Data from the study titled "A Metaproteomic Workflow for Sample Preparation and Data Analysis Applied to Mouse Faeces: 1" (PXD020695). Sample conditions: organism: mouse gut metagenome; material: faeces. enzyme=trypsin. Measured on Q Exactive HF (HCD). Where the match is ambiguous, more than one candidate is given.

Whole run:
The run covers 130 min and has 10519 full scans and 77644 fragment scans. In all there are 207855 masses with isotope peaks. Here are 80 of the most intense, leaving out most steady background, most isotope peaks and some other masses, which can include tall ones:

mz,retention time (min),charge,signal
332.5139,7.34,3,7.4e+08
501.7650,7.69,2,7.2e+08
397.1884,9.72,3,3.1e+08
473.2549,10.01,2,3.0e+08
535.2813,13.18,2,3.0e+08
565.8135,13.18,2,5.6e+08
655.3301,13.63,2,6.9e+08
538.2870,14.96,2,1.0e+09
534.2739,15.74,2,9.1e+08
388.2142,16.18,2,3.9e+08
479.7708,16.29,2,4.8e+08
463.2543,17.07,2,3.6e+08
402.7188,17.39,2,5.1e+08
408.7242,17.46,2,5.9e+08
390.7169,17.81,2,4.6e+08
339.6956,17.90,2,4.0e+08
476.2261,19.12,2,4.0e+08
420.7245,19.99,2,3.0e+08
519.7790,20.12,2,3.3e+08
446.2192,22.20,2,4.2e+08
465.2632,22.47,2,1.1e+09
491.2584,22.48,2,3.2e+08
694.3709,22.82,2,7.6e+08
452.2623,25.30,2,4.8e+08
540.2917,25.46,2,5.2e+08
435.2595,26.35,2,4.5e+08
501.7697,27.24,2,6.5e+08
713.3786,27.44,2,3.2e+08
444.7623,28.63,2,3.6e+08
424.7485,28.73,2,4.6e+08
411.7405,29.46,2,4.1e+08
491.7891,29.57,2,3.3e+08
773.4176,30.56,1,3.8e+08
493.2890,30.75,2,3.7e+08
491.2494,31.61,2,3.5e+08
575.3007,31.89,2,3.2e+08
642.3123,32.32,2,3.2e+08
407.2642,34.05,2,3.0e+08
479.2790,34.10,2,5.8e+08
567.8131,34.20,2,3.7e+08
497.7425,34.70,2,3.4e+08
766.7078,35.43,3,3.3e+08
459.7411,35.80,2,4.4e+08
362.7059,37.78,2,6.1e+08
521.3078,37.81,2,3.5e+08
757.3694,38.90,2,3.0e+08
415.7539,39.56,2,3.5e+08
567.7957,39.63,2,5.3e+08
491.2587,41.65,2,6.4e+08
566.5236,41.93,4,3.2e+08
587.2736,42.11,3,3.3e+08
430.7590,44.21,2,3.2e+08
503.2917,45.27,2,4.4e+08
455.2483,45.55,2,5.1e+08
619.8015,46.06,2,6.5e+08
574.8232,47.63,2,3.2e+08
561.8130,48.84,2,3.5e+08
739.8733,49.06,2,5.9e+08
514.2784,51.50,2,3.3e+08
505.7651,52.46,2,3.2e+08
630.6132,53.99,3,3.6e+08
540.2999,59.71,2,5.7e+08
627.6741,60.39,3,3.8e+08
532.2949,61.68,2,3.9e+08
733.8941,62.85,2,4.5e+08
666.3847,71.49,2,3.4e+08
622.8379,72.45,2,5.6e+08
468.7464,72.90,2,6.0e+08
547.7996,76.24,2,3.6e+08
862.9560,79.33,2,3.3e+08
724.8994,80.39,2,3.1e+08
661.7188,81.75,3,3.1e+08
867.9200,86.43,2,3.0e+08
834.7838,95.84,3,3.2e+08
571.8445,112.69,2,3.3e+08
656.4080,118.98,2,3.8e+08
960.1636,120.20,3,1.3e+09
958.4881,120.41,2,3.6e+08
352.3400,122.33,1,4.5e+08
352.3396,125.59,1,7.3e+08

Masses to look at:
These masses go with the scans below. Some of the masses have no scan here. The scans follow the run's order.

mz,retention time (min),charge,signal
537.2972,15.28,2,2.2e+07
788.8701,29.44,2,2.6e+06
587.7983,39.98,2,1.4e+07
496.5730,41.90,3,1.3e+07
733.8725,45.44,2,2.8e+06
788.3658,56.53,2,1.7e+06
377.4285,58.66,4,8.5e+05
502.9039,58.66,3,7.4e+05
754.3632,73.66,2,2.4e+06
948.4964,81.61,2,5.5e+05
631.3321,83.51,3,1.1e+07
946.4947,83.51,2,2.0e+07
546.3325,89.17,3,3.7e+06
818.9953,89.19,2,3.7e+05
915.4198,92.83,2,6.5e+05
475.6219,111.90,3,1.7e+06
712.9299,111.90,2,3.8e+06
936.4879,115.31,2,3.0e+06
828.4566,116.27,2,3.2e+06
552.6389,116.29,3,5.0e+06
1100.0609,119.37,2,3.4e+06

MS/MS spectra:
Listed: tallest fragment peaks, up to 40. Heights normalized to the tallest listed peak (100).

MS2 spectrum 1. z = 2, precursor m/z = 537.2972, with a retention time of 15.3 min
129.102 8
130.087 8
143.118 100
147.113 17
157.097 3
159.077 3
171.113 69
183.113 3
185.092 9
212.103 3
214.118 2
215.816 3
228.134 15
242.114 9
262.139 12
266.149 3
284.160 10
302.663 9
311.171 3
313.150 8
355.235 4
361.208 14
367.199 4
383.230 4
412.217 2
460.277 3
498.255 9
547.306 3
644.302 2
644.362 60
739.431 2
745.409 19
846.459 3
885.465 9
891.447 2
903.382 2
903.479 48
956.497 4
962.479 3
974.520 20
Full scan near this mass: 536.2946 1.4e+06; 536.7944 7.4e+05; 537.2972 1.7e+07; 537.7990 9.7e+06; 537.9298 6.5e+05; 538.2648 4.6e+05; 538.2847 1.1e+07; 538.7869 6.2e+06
Peaks accounted for: 147.113 y1 | 262.139 y2 | 361.208 y3 | 460.277 y4 | 547.306 y5 | 644.362 y6 | 745.409 y7 | 846.459 y8 | 903.479 y9 | 974.520 y10 | 171.113 b2 | 228.134 b3 | 129.102 y1-18 | 130.087 y1-17 | 885.465 y9-18 | 956.497 y10-18 | 311.171 b4-18 | 412.217 b5-18 | 143.118 a2 | 157.097 int PS-28 | 159.077 int GT | 185.092 int PS | 266.149 int PSV-18 | 284.160 int PSV | 383.230 int PSVV | 498.255 int PSVVD
Match: VAGTTPSVVDK (prob. 0.99)

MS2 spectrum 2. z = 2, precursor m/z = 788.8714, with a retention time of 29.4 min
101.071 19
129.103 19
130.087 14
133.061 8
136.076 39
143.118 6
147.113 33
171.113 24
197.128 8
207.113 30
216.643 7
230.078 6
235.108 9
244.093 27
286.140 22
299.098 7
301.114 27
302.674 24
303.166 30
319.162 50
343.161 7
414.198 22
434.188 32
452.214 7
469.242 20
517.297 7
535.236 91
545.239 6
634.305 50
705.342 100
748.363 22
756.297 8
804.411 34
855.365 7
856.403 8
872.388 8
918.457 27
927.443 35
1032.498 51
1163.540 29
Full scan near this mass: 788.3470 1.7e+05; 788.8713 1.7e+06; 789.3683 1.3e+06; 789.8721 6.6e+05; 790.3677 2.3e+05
Peaks accounted for: 147.113 y1 | 319.162 y3 | 434.188 y4 | 535.236 y5 | 634.305 y6 | 705.342 y7 | 804.411 y8 | 918.457 y9 | 1032.498 y10 | 1163.540 y11 | 171.113 b2 | 286.140 b3 | 414.198 b4 | 545.239 b5 | 872.388 b8 | 129.103 y1-18 | 130.087 y1-17 | 756.297 b7-17 | 855.365 b8-17 | 143.118 a2 | 244.093 int DQ | 301.114 int GDQ | 101.071 imm(Q)
Match: LGDQMNNVAVTDGDK (prob. 0.99)

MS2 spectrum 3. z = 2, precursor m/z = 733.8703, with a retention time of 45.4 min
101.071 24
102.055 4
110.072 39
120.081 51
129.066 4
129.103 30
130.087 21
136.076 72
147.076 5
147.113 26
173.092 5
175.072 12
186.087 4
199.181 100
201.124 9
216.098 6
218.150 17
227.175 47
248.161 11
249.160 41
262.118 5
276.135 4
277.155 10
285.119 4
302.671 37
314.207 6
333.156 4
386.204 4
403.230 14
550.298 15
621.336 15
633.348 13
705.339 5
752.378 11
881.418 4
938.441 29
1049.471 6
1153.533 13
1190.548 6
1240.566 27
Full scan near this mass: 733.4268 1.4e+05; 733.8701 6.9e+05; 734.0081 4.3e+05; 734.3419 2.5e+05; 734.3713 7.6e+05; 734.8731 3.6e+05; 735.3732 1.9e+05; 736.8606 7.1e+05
Peaks accounted for: 147.113 y1 | 218.150 y2 | 403.230 y4 | 550.298 y5 | 621.336 y6 | 752.378 y7 | 881.418 y8 | 938.441 y9 | 1153.533 y11 | 1240.566 y12 | 227.175 b2 | 314.207 b3 | 129.103 y1-18 | 130.087 y1-17 | 201.124 y2-17 | 386.204 y4-17 | 1049.471 y10-17 | 199.181 a2 | 147.076 int SS-28 | 175.072 int SS | 186.087 int QG | 216.098 int SQ | 262.118 int FN | 333.156 int AFN | 101.071 imm(Q) | 102.055 imm(E) | 120.081 imm(F)
Match: ILSSQGEMAFNAAK (prob. 0.99)

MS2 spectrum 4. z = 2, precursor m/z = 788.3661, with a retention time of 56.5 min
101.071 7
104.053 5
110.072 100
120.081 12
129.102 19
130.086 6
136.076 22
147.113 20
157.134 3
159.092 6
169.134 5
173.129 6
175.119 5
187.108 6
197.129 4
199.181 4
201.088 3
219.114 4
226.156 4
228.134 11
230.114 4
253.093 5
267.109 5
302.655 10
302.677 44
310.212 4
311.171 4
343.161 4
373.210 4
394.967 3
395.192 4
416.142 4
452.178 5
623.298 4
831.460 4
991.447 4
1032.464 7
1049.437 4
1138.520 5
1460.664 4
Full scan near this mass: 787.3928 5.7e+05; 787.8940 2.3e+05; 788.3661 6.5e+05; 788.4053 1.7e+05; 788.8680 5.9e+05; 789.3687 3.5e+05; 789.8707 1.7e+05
Peaks accounted for: nothing assigned
Match: no peptide assigned

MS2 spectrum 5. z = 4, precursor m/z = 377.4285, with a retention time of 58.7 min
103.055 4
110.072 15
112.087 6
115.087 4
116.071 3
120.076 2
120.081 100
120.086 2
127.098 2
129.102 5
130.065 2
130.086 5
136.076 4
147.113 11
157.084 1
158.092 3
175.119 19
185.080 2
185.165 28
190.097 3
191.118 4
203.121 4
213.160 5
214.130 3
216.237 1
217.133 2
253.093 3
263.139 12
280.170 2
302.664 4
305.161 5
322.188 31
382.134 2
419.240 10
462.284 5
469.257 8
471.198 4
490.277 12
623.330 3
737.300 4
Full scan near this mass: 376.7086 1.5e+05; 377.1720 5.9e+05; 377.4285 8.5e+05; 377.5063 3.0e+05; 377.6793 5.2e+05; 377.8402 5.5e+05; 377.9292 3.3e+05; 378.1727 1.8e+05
Peaks accounted for: 175.119 y1 | 322.188 y2 | 469.257 y3 | 623.330 y5 | 471.198 b4 | 737.300 b6 | 158.092 y1-17 | 305.161 y2-17 | 191.118 a2 | 253.093 int HD | 382.134 int HDE | 110.072 imm(H) | 112.087 imm(R-17) | 120.081 imm(F)
Match: AFHDEHFGPFFR (prob. 0.99)

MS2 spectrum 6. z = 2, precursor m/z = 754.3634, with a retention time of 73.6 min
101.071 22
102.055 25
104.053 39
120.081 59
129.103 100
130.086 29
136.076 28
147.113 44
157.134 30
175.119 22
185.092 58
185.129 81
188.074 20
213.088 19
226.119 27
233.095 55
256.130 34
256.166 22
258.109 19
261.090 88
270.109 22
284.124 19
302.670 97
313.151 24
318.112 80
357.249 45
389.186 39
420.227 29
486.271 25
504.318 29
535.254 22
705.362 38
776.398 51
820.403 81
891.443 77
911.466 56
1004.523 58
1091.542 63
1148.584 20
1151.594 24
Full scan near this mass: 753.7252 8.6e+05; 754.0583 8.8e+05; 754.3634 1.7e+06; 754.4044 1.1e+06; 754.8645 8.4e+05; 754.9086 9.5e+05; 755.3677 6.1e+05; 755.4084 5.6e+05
Peaks accounted for: 147.113 y1 | 420.227 y4 | 535.254 y5 | 705.362 y7 | 776.398 y8 | 1091.542 y11 | 261.090 b2 | 318.112 b3 | 129.103 y1-18 | 130.086 y1-17 | 233.095 a2 | 258.109 int DAA | 102.055 imm(E) | 104.053 imm(M)
Match: MEGVSDIAGIDAAMK (prob. 0.99)

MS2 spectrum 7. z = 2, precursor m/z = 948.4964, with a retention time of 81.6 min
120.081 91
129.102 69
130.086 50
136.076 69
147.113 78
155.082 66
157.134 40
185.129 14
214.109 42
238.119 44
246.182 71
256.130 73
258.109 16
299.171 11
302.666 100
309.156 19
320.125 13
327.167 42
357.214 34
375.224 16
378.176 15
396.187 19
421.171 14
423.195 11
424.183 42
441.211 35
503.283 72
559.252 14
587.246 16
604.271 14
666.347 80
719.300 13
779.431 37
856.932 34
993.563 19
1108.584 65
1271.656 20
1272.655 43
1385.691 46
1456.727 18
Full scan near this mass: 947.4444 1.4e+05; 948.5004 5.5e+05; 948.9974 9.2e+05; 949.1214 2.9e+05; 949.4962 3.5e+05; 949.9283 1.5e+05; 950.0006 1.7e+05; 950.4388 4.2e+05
Peaks accounted for: 147.113 y1 | 246.182 y2 | 375.224 y3 | 503.283 y5 | 666.347 y6 | 779.431 y7 | 993.563 y9 | 1108.584 y10 | 1271.656 y11 | 1385.691 y12 | 1456.727 y13 | 185.129 b2 | 129.102 y1-18 | 130.086 y1-17 | 357.214 y3-18 | 157.134 a2 | 155.082 int PG | 238.119 int PGT-18 | 256.130 int PGT | 258.109 int GAE | 327.167 int APGT | 421.171 int YGAE | 441.211 int PGTAN | 604.271 int PGTANY | 136.076 imm(Y)
Match: IAPGTANYDTLLYGAEVK (prob. 0.99)

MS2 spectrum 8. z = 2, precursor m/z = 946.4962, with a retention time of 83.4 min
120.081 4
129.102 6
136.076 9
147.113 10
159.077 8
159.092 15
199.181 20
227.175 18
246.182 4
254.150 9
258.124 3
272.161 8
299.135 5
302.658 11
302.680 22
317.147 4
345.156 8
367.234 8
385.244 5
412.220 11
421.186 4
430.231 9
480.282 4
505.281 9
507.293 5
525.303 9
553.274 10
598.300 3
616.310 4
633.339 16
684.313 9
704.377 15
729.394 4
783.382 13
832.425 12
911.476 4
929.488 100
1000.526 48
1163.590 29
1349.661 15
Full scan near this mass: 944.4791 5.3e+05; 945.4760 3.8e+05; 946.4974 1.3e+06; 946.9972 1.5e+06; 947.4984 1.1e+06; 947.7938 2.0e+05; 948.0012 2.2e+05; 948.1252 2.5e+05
Peaks accounted for: 147.113 y1 | 246.182 y2 | 505.281 y4 | 633.339 y6 | 704.377 y7 | 929.488 y10 | 1000.526 y11 | 1163.590 y12 | 1349.661 y13 | 227.175 b2 | 385.244 b4 | 729.394 b7 | 129.102 y1-18 | 616.310 y6-17 | 367.234 b4-18 | 525.303 b6-18 | 199.181 a2 | 159.077 int GT | 254.150 int LGT-18 | 258.124 int AW | 272.161 int LGT | 317.147 int GTSA | 345.156 int SAW | 421.186 int AWY | 136.076 imm(Y) | 159.092 imm(W)
Match: LLGTSAWYAPGAAGAQMVK (prob. 0.99)

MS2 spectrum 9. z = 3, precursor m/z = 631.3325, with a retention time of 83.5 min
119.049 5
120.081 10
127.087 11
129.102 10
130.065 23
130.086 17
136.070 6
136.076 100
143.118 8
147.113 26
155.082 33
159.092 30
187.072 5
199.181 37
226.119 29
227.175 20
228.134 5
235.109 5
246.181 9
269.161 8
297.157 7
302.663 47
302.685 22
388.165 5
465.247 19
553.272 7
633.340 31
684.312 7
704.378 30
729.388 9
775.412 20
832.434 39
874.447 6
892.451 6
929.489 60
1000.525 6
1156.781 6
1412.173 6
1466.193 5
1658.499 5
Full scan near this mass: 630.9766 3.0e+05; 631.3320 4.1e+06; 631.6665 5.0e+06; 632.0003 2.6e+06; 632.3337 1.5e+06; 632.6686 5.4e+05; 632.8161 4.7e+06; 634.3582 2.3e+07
Same neutral mass as scan 8, in a different charge state and at about the same time. Shared peaks include that scan's b2, b7, y1, y2, y6, y7, y10 and y11.
Peaks accounted for: 147.113 y1 | 246.181 y2 | 633.340 y6 | 704.378 y7 | 775.412 y8 | 832.434 y9 | 929.489 y10 | 465.247 y10^2+ | 1000.525 y11 | 227.175 b2 | 729.388 b7 | 892.451 b8 | 129.102 y1-18 | 130.086 y1-17 | 874.447 b8-18 | 199.181 a2 | 127.087 int PG-28 | 155.082 int PG | 226.119 int APG | 235.109 int YA | 297.157 int APGA | 388.165 int GAQM | 136.076 imm(Y) | 159.092 imm(W)
Match: LLGTSAWYAPGAAGAQMVK (prob. 0.99)

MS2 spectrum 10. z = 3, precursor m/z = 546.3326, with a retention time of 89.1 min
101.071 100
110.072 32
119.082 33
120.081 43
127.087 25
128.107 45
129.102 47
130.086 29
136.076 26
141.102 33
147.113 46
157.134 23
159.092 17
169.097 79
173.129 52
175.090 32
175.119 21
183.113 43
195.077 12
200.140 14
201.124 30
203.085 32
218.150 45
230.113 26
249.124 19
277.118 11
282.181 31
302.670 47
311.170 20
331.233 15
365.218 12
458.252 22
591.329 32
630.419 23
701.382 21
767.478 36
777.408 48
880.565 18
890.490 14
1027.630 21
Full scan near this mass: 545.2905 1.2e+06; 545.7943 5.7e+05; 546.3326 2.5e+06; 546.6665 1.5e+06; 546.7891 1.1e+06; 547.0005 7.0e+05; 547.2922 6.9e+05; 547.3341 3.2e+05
Peaks accounted for: 147.113 y1 | 218.150 y2 | 331.233 y3 | 630.419 y6 | 767.478 y7 | 880.565 y8 | 1027.630 y9 | 201.124 b2 | 129.102 y1-18 | 130.086 y1-17 | 200.140 y2-18 | 183.113 b2-18 | 311.170 b3-18 | 173.129 a2 | 282.181 int PAI | 101.071 imm(Q) | 110.072 imm(H) | 120.081 imm(F)
Match: VTQPAIFLHSVILAK (prob. 0.99)

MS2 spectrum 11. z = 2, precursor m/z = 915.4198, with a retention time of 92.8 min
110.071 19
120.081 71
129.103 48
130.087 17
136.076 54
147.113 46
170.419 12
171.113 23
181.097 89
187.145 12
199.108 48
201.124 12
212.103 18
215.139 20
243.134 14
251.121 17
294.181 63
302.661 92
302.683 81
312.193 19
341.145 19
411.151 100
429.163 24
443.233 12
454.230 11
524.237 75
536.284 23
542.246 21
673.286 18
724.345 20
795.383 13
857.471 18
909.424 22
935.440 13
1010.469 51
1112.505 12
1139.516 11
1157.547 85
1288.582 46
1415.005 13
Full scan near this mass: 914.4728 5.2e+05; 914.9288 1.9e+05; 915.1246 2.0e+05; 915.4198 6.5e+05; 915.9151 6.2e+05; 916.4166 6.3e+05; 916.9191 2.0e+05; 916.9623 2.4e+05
Peaks accounted for: 147.113 y1 | 294.181 y2 | 536.284 y4 | 724.345 y6 | 795.383 y7 | 909.424 y8 | 1010.469 y9 | 1157.547 y10 | 1288.582 y11 | 429.163 b4 | 542.246 b5 | 673.286 b6 | 129.103 y1-18 | 130.087 y1-17 | 411.151 b4-18 | 524.237 b5-18 | 171.113 int PT-28 | 181.097 int PT-18 | 187.145 int TL-28 | 199.108 int PT | 215.139 int TL | 312.193 int PTL | 443.233 int PTLM | 120.081 imm(F)
Match: DDPTLMFTNAGMNQFK (prob. 0.99)

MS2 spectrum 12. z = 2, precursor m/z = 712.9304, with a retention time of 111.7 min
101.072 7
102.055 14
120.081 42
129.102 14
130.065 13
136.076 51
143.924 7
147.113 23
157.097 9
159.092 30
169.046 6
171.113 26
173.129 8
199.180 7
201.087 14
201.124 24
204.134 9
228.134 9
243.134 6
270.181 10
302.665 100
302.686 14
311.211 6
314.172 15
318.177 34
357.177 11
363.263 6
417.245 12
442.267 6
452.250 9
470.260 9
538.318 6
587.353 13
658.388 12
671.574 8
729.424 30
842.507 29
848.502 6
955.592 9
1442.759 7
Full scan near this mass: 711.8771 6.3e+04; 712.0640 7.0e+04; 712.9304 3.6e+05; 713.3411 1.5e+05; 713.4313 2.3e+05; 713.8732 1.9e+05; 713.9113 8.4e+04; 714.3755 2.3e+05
Peaks accounted for: 147.113 y1 | 204.134 y2 | 318.177 y3 | 417.245 y4 | 587.353 y6 | 658.388 y7 | 729.424 y8 | 842.507 y9 | 955.592 y10 | 171.113 b2 | 270.181 b3 | 470.260 b5 | 129.102 y1-18 | 452.250 b5-18 | 442.267 a5 | 228.134 int GVA | 314.172 int AEL | 357.177 int GVAE | 102.055 imm(E)
Match: IGVAELIAAGLVNGK (prob. 0.99)

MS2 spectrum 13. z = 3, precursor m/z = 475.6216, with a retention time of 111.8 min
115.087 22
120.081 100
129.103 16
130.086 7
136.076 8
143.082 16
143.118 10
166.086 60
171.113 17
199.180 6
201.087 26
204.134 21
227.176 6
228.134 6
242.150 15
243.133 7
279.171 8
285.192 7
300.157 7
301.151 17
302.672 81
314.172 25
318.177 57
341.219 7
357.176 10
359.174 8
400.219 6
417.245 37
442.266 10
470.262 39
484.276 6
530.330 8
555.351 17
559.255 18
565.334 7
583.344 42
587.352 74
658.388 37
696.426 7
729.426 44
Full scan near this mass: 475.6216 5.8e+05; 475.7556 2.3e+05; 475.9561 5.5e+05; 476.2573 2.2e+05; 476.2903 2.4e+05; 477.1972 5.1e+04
The same neutral mass as scan 12, at another charge and at about the same time. Recurring here: that scan's b2, b5, y2, y3, y4, y6, y7 and y8.
Peaks accounted for: 204.134 y2 | 318.177 y3 | 417.245 y4 | 530.330 y5 | 587.352 y6 | 658.388 y7 | 729.426 y8 | 171.113 b2 | 341.219 b4 | 470.262 b5 | 583.344 b6 | 696.426 b7 | 129.103 y1-18 | 130.086 y1-17 | 301.151 y3-17 | 400.219 y4-17 | 565.334 b6-18 | 143.118 a2 | 442.266 a5 | 555.351 a6 | 115.087 int AA-28 | 143.082 int AA | 199.180 int LI-28 | 201.087 int AE | 227.176 int LI | 228.134 int GVA | 242.150 int AGL | 243.133 int EL | 300.157 int VAE | 314.172 int AEL | 357.176 int GVAE
Match: IGVAELIAAGLVNGK (prob. 0.99)

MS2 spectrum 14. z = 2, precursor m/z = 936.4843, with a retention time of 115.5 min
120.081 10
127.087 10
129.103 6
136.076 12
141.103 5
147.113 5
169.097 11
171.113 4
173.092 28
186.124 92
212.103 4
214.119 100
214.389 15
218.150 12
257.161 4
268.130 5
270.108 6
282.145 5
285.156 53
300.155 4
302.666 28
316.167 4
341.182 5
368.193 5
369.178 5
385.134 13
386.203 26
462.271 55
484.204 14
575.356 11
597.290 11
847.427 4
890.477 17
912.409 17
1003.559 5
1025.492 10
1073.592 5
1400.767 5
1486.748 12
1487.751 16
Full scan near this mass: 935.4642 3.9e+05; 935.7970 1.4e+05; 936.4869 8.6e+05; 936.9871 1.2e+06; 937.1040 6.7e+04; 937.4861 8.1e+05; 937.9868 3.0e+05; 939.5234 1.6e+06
Peaks accounted for: 147.113 y1 | 218.150 y2 | 462.271 y4 | 575.356 y5 | 890.477 y7 | 1003.559 y8 | 1486.748 y13 | 214.119 b2 | 285.156 b3 | 386.203 b4 | 129.103 y1-18 | 268.130 b3-17 | 368.193 b4-18 | 369.178 b4-17 | 186.124 a2 | 257.161 a3 | 171.113 int VA | 173.092 int AT | 270.108 int PGD | 316.167 int PFA | 385.134 int PGDD | 484.204 int PGDDV | 597.290 int PGDDVI | 120.081 imm(F) | 1487.751 y13 isotope
Match: NVATPGDDVIWEIPFAK (prob. 0.99)

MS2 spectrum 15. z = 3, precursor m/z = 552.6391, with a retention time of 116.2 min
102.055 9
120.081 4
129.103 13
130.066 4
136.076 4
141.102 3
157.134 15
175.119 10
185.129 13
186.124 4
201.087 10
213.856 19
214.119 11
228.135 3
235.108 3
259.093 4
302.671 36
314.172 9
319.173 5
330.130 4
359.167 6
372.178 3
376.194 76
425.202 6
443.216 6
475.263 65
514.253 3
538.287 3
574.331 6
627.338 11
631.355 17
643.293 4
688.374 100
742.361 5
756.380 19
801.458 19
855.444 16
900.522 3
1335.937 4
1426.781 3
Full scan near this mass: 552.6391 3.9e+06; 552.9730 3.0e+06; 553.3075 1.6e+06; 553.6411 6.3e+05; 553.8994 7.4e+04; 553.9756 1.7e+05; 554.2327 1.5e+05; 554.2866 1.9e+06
Peaks accounted for: 175.119 y1 | 319.173 y3 | 376.194 y4 | 475.263 y5 | 574.331 y6 | 631.355 y7 | 688.374 y8 | 801.458 y9 | 900.522 y10 | 185.129 b2 | 314.172 b3 | 443.216 b4 | 627.338 b6 | 756.380 b7 | 855.444 b8 | 359.167 y4-17 | 425.202 b4-18 | 538.287 b5-18 | 157.134 a2 | 201.087 int AE | 214.119 int GGV | 228.135 int LGG | 259.093 int EE | 330.130 int AEE | 372.178 int EEL | 102.055 imm(E)
Match: LAEELAEVLGGVVGGSR (prob. 0.99)

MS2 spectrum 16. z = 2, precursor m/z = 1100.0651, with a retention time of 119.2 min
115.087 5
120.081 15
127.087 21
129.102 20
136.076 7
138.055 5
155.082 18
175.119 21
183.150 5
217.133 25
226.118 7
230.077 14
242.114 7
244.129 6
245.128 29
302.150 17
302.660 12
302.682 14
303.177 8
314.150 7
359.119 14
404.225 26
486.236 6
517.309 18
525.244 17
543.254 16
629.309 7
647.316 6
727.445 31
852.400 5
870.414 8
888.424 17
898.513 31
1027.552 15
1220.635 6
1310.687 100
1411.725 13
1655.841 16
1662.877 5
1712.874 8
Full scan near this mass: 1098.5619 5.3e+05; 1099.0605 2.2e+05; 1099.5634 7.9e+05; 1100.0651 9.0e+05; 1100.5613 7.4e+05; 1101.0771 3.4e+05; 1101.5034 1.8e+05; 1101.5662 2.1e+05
Peaks accounted for: 175.119 y1 | 303.177 y2 | 404.225 y3 | 517.309 y4 | 727.445 y6 | 898.513 y8 | 1027.552 y9 | 1310.687 y11 | 1411.725 y12 | 1655.841 y14 | 1712.874 y15 | 155.082 b2 | 242.114 b3 | 486.236 b5 | 543.254 b6 | 888.424 b9 | 525.244 b6-18 | 870.414 b9-18 | 127.087 a2 | 217.133 int PF-28 | 245.128 int PF | 302.150 int PFG | 629.309 int PFTPW | 647.316 int PFGPFT | 120.081 imm(F)
Match: GPSPFGPFTPWEGNPILTQR via the M+1 peak (prob. 0.99)

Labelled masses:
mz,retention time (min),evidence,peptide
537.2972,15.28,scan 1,VAGTTPSVVDK
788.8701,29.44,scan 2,LGDQMNNVAVTDGDK
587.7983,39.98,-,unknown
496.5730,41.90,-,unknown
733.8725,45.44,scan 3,ILSSQGEMAFNAAK
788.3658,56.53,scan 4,unknown
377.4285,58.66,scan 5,AFHDEHFGPFFR
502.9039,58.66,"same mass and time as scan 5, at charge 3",AFHDEHFGPFFR
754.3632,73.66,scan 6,MEGVSDIAGIDAAMK
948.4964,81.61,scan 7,IAPGTANYDTLLYGAEVK
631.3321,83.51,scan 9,LLGTSAWYAPGAAGAQMVK
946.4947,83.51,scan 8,LLGTSAWYAPGAAGAQMVK
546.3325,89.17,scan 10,VTQPAIFLHSVILAK
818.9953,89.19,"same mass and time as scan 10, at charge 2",VTQPAIFLHSVILAK
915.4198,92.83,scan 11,DDPTLMFTNAGMNQFK
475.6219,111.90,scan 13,IGVAELIAAGLVNGK
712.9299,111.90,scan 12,IGVAELIAAGLVNGK
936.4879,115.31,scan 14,NVATPGDDVIWEIPFAK
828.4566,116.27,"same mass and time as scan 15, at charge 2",LAEELAEVLGGVVGGSR
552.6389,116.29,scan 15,LAEELAEVLGGVVGGSR
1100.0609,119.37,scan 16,GPSPFGPFTPWEGNPILTQR via the M+1 peak